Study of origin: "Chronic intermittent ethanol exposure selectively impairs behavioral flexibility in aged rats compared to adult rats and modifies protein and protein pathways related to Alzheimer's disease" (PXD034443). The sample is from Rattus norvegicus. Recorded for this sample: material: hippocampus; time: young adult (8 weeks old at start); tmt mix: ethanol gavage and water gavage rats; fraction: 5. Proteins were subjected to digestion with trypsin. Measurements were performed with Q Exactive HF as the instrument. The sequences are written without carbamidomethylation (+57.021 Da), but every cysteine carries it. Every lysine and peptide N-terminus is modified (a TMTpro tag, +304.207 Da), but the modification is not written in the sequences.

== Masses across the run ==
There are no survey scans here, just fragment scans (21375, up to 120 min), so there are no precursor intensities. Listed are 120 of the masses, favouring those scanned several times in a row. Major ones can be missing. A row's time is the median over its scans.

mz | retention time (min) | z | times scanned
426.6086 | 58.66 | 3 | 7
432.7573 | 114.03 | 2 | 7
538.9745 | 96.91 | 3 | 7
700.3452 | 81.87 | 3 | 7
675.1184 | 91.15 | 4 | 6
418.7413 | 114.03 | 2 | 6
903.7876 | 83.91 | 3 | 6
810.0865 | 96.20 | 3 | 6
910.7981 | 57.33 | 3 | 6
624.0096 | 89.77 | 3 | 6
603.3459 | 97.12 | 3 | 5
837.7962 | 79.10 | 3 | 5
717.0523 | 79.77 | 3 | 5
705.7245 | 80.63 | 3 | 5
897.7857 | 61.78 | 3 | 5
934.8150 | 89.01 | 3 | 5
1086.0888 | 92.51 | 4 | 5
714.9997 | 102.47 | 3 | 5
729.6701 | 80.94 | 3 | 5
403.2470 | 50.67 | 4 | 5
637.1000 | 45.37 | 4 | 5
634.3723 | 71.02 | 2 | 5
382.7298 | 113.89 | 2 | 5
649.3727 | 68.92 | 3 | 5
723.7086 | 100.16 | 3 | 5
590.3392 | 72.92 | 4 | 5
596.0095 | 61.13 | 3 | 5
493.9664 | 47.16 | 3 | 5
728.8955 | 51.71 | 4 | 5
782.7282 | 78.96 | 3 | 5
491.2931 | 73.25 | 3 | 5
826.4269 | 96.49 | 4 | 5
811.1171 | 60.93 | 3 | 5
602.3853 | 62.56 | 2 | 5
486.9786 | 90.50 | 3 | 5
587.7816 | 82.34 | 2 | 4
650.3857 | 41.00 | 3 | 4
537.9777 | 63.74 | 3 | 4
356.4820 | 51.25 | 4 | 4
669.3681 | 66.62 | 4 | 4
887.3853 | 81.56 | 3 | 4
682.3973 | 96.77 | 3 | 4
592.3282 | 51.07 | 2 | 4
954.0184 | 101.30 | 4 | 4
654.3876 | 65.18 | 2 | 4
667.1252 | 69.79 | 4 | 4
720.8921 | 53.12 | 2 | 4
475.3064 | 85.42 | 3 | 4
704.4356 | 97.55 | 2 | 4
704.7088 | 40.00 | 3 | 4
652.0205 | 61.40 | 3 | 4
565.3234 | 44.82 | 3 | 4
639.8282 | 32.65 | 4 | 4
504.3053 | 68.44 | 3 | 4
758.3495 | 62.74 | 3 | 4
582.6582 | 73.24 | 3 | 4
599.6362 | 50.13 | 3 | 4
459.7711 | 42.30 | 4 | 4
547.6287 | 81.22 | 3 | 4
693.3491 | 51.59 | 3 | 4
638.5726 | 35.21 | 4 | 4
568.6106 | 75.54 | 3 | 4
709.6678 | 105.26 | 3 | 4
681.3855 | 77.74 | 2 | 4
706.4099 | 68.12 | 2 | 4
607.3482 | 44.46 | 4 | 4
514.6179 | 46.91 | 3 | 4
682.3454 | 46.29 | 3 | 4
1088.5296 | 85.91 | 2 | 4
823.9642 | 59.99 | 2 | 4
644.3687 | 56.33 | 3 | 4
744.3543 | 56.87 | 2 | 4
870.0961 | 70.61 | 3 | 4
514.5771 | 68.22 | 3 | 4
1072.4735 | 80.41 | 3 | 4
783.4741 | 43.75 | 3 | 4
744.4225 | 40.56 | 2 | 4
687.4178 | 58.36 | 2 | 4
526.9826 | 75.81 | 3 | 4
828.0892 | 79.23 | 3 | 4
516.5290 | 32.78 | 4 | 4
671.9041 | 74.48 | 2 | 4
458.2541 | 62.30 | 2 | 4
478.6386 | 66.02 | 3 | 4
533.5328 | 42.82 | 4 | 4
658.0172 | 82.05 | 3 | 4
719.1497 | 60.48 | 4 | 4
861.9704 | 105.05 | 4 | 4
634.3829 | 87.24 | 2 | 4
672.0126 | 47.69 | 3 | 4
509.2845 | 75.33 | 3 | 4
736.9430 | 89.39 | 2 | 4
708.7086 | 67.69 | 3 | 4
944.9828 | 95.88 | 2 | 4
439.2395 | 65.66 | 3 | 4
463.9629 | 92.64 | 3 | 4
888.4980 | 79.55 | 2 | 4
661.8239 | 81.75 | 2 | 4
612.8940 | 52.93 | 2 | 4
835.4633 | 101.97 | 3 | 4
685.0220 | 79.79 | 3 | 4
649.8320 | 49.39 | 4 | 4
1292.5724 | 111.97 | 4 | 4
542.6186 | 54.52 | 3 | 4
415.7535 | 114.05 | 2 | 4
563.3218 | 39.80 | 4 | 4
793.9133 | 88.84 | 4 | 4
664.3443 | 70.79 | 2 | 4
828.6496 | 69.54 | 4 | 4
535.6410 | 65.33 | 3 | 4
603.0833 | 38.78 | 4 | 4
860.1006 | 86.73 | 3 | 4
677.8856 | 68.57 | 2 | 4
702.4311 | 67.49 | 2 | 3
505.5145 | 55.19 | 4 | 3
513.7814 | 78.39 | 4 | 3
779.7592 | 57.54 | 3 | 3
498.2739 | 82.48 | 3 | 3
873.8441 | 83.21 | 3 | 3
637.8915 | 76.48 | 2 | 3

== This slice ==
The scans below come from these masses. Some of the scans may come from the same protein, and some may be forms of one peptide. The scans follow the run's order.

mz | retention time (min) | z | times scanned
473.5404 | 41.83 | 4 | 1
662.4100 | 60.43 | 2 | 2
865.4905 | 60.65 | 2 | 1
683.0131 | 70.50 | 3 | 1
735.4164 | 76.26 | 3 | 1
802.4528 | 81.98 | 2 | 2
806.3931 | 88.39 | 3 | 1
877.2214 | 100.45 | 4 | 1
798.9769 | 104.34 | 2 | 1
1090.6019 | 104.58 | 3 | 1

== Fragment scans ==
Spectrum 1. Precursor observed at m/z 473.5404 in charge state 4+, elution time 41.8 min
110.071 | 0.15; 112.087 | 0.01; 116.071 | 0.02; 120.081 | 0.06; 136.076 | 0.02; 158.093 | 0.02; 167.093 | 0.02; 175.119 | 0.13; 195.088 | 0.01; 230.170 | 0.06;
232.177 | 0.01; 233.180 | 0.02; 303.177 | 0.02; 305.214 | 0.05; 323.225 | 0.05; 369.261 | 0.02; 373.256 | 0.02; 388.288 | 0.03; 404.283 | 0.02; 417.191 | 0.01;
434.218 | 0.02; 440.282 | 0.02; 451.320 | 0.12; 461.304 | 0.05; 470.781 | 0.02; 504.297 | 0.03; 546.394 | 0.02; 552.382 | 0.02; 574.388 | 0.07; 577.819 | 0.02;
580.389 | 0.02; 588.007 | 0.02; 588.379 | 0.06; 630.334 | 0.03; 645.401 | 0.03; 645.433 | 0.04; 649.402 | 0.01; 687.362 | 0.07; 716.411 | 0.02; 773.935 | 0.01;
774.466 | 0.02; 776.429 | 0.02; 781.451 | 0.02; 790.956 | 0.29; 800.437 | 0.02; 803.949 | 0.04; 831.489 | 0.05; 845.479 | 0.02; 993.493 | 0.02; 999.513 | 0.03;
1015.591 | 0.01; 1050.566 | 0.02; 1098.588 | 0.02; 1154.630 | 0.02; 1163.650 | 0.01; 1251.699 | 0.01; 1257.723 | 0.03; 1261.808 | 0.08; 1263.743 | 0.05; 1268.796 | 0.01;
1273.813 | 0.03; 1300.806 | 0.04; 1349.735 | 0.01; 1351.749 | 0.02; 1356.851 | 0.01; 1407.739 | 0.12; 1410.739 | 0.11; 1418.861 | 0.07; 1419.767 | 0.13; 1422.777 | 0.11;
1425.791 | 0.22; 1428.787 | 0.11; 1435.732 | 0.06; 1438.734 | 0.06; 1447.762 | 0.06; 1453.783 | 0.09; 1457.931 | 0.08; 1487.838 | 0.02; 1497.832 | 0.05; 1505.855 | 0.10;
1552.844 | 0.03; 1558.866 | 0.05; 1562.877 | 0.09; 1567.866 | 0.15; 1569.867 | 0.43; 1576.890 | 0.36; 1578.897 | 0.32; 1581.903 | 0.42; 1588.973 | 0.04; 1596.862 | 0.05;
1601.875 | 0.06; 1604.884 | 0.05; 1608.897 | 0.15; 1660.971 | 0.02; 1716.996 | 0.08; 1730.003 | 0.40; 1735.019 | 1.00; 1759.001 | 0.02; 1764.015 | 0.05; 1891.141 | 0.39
Suggested sequence: unidentified
Some peaks fit a peptide that may have been co-isolated: VGIAEGHK, 3+, precursor 473.63. Ions: y1 451.320, b2 461.304, b3 574.388, y2 588.379, y3 645.401, b5 774.466, b6 831.489, y5 845.479, y7 1015.591

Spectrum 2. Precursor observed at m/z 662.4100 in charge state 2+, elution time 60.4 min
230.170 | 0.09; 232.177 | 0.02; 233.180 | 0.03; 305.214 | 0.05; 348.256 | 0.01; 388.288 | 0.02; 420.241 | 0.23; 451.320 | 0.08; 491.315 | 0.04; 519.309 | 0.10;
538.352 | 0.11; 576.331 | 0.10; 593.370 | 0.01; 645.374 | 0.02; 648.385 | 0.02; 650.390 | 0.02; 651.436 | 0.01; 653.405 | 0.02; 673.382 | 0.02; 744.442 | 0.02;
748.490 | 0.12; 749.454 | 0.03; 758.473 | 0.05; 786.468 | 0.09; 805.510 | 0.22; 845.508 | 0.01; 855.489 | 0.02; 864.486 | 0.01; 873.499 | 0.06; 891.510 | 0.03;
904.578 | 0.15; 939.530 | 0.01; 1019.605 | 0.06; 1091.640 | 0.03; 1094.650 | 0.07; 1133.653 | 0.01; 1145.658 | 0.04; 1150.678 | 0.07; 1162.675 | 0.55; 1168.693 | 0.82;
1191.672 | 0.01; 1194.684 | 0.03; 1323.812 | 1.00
Suggested sequence: DVGPLSK
Assignment confidence: secure
Source protein: receptor protein-tyrosine kinase (Epha4, D3ZZK3)
Annotation:
451.320	y1
538.352	y2
651.436	y3
748.490	y4
805.510	y5
904.578	y6
420.241	b1
519.309	b2
576.331	b3
673.382	b4
786.468	b5
873.499	b6
855.489	b6-H2O
491.315	a2
758.473	a5
845.508	a6
653.405	precursor-H2O^2
1323.812	precursor
305.214	cleaved tag

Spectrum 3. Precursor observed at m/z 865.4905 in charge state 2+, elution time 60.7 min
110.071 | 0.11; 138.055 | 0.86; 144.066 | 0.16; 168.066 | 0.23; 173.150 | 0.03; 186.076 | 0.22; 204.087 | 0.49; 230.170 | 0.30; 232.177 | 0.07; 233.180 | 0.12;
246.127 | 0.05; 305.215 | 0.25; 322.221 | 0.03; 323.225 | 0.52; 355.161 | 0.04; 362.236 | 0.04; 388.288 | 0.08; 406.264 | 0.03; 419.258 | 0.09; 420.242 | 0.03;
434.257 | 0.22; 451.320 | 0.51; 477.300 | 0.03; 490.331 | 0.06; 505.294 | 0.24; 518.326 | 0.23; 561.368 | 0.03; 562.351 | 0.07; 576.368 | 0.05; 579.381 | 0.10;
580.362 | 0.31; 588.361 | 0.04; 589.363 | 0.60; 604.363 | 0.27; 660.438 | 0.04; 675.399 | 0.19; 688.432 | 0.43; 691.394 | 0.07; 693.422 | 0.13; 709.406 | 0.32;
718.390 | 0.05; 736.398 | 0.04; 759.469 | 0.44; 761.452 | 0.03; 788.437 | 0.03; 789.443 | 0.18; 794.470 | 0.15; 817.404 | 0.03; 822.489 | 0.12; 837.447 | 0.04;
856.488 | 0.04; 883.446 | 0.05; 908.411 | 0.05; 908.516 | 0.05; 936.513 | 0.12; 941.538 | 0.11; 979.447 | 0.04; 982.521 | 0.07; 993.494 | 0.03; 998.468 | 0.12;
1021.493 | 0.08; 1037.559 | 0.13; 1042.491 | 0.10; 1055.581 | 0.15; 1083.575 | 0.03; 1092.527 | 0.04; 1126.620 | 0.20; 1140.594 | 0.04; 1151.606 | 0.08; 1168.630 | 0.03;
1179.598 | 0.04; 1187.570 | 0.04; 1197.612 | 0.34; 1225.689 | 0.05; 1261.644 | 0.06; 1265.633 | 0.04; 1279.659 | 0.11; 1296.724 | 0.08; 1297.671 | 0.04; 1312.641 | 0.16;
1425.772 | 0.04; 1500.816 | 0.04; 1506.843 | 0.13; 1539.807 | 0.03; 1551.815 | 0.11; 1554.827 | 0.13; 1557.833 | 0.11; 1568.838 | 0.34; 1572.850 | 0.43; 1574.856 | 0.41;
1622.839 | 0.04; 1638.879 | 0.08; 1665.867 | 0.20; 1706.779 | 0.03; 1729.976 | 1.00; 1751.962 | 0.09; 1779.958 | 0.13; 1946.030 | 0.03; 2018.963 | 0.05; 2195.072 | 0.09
Suggested sequence: EAVANFTNQK
Assignment confidence: secure
Source protein: non-specific serine/threonine protein kinase (Bmp2k, A0A8I6GK59)
Annotation:
451.320	y1
579.381	y2
693.422	y3
794.470	y4
941.538	y5
1055.581	y6
1126.620	y7
1225.689	y8
1296.724	y9
434.257	b1
505.294	b2
604.363	b3
675.399	b4
789.443	b5
936.513	b6
1037.559	b7
1151.606	b8
1279.659	b9
561.368	y2-H2O
562.351	y2-NH3
1261.644	b9-H2O
406.264	a1
477.300	a2
576.368	a3
761.452	a5
908.516	a6
856.488	precursor-H2O^2
1729.976	precursor
305.215	cleaved tag

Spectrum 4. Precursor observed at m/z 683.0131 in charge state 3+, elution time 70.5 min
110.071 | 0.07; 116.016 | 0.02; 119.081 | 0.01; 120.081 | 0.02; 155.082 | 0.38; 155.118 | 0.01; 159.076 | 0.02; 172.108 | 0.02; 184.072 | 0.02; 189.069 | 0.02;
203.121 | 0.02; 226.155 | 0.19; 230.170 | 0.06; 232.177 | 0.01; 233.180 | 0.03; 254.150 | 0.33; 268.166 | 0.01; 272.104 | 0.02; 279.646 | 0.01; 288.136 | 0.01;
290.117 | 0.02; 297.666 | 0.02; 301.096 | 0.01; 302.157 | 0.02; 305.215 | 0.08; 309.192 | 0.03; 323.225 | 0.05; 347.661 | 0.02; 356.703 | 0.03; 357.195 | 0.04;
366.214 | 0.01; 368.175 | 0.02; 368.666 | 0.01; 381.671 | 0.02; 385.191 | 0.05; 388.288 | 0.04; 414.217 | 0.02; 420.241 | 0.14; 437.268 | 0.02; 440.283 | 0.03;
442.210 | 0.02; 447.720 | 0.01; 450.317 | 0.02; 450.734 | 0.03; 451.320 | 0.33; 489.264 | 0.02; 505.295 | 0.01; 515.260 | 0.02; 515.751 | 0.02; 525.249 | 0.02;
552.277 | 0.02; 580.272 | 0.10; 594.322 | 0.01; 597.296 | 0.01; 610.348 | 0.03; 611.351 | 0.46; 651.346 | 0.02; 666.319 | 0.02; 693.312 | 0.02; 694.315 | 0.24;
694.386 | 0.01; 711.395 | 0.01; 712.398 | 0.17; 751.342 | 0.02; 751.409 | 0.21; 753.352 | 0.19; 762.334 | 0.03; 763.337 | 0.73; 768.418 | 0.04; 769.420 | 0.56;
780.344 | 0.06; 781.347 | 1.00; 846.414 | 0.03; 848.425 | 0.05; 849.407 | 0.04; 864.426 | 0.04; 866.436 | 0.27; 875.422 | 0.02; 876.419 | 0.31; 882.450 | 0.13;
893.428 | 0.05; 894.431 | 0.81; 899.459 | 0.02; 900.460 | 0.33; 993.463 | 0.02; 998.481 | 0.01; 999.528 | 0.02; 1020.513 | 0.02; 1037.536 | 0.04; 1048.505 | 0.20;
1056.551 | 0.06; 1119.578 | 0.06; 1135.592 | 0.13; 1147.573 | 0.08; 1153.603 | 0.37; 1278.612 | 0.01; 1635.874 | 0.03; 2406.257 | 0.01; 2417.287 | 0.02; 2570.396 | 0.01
Suggested sequence: DCNSLPGVMGTCK
Assignment confidence: secure
Source protein: receptor protein-tyrosine kinase (Epha4, D3ZZK3)
Annotation:
451.320	y1
611.351	y2
712.398	y3
356.703	y3^2
769.420	y4
900.460	y5
450.734	y5^2
999.528	y6
1056.551	y7
1153.603	y8
420.241	b1
580.272	b2
694.315	b3
781.347	b4
894.431	b5
1048.505	b7
1147.573	b8
1278.612	b9
594.322	y2-NH3
297.666	y2-NH3^2
694.386	y3-H2O
751.409	y4-H2O
882.450	y5-H2O
1135.592	y8-H2O
763.337	b4-H2O
876.419	b5-H2O
552.277	a2
666.319	a3
753.352	a4
866.436	a5
1020.513	a7
1119.578	a8
155.082	int PG
159.076	int GT
189.069	int MG
254.150	int PGV
268.166	int LPG
272.104	int MGT-H2O
288.136	int GVM
290.117	int MGT
385.191	int PGVM
442.210	int PGVMG
305.215	cleaved tag

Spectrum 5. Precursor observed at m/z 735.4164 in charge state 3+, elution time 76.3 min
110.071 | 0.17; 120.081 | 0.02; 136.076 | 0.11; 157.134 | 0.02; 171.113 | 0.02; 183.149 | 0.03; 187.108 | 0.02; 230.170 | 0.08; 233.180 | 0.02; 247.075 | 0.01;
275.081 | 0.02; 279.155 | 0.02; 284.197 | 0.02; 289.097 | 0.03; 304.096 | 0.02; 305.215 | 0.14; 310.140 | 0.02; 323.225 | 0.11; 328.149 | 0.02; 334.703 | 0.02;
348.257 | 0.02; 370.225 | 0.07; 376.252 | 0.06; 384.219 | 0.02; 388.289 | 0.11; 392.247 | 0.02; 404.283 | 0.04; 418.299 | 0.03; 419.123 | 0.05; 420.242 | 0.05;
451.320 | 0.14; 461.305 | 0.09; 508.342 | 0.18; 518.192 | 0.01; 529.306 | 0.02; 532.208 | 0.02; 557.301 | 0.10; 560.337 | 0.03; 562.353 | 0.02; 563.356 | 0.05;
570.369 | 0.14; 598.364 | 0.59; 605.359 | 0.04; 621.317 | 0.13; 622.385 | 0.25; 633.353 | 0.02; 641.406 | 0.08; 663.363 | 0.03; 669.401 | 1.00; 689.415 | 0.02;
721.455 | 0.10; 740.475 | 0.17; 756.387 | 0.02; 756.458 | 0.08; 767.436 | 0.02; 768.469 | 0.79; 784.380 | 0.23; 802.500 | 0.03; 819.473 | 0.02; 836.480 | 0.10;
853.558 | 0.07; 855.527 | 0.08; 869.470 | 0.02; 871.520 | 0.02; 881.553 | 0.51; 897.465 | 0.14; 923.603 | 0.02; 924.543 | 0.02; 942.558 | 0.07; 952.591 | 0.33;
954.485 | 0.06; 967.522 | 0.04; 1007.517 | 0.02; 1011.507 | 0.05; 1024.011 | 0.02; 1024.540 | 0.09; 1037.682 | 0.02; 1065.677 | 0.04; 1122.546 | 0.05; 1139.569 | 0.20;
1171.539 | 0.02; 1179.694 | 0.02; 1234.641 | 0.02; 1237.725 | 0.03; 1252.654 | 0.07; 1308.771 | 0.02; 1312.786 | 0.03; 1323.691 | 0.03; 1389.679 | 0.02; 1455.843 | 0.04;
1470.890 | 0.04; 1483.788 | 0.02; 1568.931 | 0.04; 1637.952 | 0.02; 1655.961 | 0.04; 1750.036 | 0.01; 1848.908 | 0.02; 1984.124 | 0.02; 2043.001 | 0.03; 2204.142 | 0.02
Suggested sequence: VGHAVLAIN[Deamidated]GMDVNGK
Assignment confidence: secure
Source protein: Trafficking protein particle complex subunit 4 (Trappc4, Q69BT7)
Annotation:
451.320	y1
508.342	y2
622.385	y3
721.455	y4
836.480	y5
967.522	y6
1024.540	y7
1139.569	y8
1252.654	y9
1323.691	y10
404.283	b1
461.305	b2
598.364	b3
669.401	b4
768.469	b5
881.553	b6
952.591	b7
1065.677	b8
1237.725	b10
1483.788	b12
605.359	y3-NH3
1007.517	y7-NH3
1122.546	y8-NH3
1234.641	y9-H2O
570.369	a3
641.406	a4
740.475	a5
853.558	a6
1037.682	a8
171.113	int AV
247.075	int MD
284.197	int AVL
304.096	int N[Deamidated]GM
419.123	int N[Deamidated]GMD
110.071	imm H
305.215	cleaved tag

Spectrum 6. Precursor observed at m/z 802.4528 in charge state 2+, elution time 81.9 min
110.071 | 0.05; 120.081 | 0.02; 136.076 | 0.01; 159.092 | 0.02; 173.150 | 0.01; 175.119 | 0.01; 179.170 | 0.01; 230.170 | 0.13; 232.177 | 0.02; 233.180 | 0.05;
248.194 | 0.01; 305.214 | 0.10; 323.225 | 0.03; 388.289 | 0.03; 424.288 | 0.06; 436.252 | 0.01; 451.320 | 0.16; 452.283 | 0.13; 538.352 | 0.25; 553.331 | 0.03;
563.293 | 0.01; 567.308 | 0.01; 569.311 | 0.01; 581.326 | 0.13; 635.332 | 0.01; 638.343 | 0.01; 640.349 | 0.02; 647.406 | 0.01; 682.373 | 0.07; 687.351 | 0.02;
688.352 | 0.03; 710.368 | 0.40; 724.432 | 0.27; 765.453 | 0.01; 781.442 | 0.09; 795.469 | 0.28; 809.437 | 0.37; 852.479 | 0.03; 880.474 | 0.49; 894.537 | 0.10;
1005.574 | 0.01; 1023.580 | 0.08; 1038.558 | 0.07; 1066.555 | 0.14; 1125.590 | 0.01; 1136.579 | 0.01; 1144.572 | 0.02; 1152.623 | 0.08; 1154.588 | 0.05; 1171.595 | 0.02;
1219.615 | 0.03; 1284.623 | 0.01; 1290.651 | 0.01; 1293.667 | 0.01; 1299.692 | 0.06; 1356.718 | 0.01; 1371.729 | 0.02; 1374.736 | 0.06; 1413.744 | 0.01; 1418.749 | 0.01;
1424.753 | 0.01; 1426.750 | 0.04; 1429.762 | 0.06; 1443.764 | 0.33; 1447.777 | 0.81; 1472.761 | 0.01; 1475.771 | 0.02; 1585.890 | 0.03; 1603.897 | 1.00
Suggested sequence: FEEVAWSK
Assignment confidence: secure
Source protein: Neuroligin-3 (Nlgn3, Q62889)
Annotation:
451.320	y1
538.352	y2
724.432	y3
795.469	y4
894.537	y5
1023.580	y6
1152.623	y7
452.283	b1
581.326	b2
710.368	b3
809.437	b4
880.474	b5
1066.555	b6
1005.574	y6-H2O
424.288	a1
553.331	a2
682.373	a3
781.442	a4
852.479	a5
1038.558	a6
1603.897	precursor
120.081	imm F
159.092	imm W
305.214	cleaved tag

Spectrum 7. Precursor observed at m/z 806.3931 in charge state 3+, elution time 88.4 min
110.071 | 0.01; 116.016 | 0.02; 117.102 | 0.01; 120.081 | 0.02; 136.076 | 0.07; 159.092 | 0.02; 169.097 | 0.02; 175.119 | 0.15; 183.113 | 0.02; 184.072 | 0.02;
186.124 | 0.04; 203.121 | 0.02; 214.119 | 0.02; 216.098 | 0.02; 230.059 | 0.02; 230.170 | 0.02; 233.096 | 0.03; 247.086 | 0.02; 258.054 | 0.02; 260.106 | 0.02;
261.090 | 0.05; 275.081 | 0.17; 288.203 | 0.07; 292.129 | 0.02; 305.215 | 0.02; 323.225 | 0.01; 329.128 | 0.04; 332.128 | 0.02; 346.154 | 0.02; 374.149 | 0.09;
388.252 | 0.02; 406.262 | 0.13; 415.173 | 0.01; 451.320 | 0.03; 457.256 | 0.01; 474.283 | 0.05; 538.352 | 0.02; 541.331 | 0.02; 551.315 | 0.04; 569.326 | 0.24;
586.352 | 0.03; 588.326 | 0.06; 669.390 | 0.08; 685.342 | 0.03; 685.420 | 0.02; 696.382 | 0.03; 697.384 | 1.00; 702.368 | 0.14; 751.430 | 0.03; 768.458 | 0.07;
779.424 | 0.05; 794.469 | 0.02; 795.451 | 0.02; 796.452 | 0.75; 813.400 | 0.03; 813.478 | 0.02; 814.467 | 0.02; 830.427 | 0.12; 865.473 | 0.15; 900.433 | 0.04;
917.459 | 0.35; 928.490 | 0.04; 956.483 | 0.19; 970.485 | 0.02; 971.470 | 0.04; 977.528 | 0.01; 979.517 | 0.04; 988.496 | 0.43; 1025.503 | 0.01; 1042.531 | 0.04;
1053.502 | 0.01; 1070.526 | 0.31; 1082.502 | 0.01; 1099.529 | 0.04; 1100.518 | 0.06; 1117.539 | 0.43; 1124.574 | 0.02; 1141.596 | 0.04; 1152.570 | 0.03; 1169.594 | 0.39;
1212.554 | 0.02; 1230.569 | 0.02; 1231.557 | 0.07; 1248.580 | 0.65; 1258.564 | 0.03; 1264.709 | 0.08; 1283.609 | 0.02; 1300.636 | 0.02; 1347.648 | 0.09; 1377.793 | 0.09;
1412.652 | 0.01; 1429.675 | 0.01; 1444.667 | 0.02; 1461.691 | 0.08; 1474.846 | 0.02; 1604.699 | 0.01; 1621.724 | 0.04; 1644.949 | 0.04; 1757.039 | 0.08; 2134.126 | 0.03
Suggested sequence: TYQVCNVMEASQNNWLR
Assignment confidence: secure
Source protein: receptor protein-tyrosine kinase (Epha4, D3ZZK3)
Annotation:
175.119	y1
288.203	y2
474.283	y3
588.326	y4
702.368	y5
830.427	y6
917.459	y7
988.496	y8
1117.539	y9
1248.580	y10
1347.648	y11
1461.691	y12
1621.724	y13
406.262	b1
569.326	b2
697.384	b3
796.452	b4
956.483	b5
1070.526	b6
1169.594	b7
1300.636	b8
1429.675	b9
457.256	y3-NH3
685.342	y5-NH3
813.400	y6-NH3
900.433	y7-NH3
970.485	y8-H2O
971.470	y8-NH3
1099.529	y9-H2O
1100.518	y9-NH3
1230.569	y10-H2O
1231.557	y10-NH3
1444.667	y12-NH3
1604.699	y13-NH3
551.315	b2-H2O
779.424	b4-NH3
1053.502	b6-NH3
1152.570	b7-NH3
1283.609	b8-NH3
1412.652	b9-NH3
541.331	a2
669.390	a3
768.458	a4
928.490	a5
1042.531	a6
1141.596	a7
186.124	int NV-CO
214.119	int NV
216.098	int SQ
233.096	int ME-CO
247.086	int CN-CO
260.106	int VC
261.090	int ME
275.081	int CN
292.129	int YQ
332.128	int MEA
374.149	int VCN
415.173	int NNW
136.076	imm Y
159.092	imm W
305.215	cleaved tag

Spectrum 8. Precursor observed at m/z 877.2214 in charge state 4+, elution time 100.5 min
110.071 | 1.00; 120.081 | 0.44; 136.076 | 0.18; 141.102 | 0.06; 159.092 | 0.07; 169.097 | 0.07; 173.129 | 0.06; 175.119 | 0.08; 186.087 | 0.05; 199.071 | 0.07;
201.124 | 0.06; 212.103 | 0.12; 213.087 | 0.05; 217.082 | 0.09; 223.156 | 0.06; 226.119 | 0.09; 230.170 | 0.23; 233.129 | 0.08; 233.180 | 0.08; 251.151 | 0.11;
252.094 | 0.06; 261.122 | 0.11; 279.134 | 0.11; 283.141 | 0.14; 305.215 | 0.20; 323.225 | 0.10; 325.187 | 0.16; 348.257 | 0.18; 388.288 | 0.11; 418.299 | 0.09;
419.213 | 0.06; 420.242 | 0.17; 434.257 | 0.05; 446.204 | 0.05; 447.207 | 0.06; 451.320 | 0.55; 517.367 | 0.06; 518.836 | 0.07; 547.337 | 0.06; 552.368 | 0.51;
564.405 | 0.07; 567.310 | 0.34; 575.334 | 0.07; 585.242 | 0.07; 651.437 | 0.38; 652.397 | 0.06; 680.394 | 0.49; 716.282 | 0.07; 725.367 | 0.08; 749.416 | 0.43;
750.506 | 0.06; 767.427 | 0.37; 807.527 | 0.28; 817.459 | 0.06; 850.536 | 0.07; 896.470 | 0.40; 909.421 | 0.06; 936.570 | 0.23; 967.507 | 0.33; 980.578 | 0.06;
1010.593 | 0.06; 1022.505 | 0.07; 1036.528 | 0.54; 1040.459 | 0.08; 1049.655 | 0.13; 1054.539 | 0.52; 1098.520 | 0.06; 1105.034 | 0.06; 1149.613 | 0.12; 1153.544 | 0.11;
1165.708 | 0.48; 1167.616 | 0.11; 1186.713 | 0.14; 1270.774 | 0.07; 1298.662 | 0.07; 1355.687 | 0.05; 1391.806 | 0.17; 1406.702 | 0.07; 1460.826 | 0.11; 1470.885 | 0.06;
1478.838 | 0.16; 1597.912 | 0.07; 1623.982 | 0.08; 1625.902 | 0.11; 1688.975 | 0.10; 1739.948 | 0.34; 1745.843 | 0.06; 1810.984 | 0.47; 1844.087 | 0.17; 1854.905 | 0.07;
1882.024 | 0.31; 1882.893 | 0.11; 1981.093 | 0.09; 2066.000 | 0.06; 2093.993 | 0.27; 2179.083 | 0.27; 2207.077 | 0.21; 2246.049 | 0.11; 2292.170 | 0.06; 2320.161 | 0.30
Suggested sequence: DFLSEASIMGQFDHPNIIHLEGVVTK
Assignment confidence: secure
Source protein: receptor protein-tyrosine kinase (Epha4, D3ZZK3)
Annotation:
451.320	y1
552.368	y2
651.437	y3
750.506	y4
807.527	y5
936.570	y6
1049.655	y7
1186.713	y8
1623.982	y12
420.242	b1
567.310	b2
680.394	b3
767.427	b4
896.470	b5
967.507	b6
1054.539	b7
1167.616	b8
1298.662	b9
1355.687	b10
1745.843	b13
1882.893	b14
2093.993	b16
2207.077	b17
2320.161	b18
749.416	b4-H2O
1036.528	b7-H2O
1149.613	b8-H2O
652.397	a3
1854.905	a14
2066.000	a16
2179.083	a17
2292.170	a18
173.129	int LS-CO
186.087	int GQ
199.071	int SE-H2O
201.124	int LS
212.103	int PN
217.082	int SE
223.156	int IH-CO
251.151	int IH
325.187	int PNI
575.334	int PNIIH
110.071	imm H
120.081	imm F
305.215	cleaved tag

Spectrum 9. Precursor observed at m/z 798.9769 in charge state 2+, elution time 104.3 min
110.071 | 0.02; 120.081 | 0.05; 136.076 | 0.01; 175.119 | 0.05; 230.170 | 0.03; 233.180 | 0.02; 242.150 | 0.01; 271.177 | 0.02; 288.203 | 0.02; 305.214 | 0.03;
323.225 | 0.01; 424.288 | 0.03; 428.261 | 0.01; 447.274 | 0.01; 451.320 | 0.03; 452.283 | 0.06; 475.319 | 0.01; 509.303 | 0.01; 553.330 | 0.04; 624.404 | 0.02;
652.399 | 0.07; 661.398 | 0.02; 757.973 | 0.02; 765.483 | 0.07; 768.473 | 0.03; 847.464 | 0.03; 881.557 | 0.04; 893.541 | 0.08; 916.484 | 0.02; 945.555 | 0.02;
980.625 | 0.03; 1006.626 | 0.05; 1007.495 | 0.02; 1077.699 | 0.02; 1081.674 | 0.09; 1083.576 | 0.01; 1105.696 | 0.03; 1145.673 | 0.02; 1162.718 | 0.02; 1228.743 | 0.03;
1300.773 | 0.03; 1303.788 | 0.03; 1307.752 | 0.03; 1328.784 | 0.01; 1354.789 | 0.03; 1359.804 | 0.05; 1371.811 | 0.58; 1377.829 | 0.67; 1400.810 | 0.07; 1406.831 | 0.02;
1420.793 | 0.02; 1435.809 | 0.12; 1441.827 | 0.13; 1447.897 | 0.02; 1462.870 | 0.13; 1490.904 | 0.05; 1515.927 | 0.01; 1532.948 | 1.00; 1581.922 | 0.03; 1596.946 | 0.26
Suggested sequence: FTVIQLVGM[Oxidation]LR
Assignment confidence: probable
Source protein: receptor protein-tyrosine kinase (Epha4, D3ZZK3) (or a close relative)
Annotation:
175.119	y1
288.203	y2
945.555	y8
1145.673	y10
452.283	b1
553.330	b2
652.399	b3
765.483	b4
893.541	b5
1006.626	b6
1105.696	b7
1162.718	b8
271.177	y2-NH3
428.261	y4-CH4SO
768.473	y7-CH4SO
881.557	y8-CH4SO
980.625	y9-CH4SO
1081.674	y10-CH4SO
424.288	a1
624.404	a3
1077.699	a7
1596.946	precursor
120.081	imm F
305.214	cleaved tag

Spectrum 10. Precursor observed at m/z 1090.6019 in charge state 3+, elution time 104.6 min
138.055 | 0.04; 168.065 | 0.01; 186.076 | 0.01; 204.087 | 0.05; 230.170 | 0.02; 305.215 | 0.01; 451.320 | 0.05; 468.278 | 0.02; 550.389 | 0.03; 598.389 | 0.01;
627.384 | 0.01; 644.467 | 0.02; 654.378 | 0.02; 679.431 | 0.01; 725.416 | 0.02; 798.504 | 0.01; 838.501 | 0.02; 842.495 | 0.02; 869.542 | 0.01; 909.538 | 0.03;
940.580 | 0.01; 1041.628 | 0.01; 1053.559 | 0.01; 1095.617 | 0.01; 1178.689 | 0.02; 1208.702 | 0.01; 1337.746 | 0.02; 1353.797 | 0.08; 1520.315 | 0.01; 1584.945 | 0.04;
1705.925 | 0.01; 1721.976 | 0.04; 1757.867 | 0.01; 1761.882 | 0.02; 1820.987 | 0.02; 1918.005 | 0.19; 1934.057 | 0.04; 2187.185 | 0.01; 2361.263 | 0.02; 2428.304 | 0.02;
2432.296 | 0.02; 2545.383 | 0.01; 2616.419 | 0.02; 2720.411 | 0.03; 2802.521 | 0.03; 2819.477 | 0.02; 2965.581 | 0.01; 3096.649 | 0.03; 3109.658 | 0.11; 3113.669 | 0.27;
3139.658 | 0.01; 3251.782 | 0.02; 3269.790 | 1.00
Suggested sequence: YSVALAWLEPDRPNGVILEYEVK
Assignment confidence: secure
Source protein: receptor protein-tyrosine kinase (Epha4, D3ZZK3)
Annotation:
451.320	y1
550.389	y2
679.431	y3
842.495	y4
1353.797	y9
2361.263	y17
2432.296	y18
2545.383	y19
2616.419	y20
2802.521	y22
468.278	b1
654.378	b3
725.416	b4
838.501	b5
909.538	b6
1095.617	b7
1208.702	b8
1337.746	b9
1705.925	b12
2428.304	b19
2720.411	b21
2819.477	b22
3269.790	precursor
305.215	cleaved tag

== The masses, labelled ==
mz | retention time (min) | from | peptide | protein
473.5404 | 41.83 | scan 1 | no label | -
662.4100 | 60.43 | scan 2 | DVGPLSK | Epha4
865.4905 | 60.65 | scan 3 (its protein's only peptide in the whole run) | EAVANFTNQK | Bmp2k (rests on one peptide)
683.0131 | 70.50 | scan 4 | DCNSLPGVMGTCK | Epha4
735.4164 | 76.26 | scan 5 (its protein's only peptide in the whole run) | VGHAVLAIN[Deamidated]GMDVNGK | Trappc4 (rests on one peptide)
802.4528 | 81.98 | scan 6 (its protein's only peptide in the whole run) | FEEVAWSK | Nlgn3 (rests on one peptide)
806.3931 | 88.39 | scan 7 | TYQVCNVMEASQNNWLR | Epha4
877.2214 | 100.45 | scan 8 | DFLSEASIMGQFDHPNIIHLEGVVTK | Epha4
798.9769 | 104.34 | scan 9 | FTVIQLVGM[Oxidation]LR | Epha4 (or a close relative)
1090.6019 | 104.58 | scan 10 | YSVALAWLEPDRPNGVILEYEVK | Epha4

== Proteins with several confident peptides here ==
- Scans 2, 4, 7, 8, 9 and 10: 6 peptides of receptor protein-tyrosine kinase (Epha4, D3ZZK3). These scans cover residues 69-85, 107-119, 172-178, 455-477, 666-691 and 718-728 of its 986 residues. 1 of the peptides could also come from a close relative.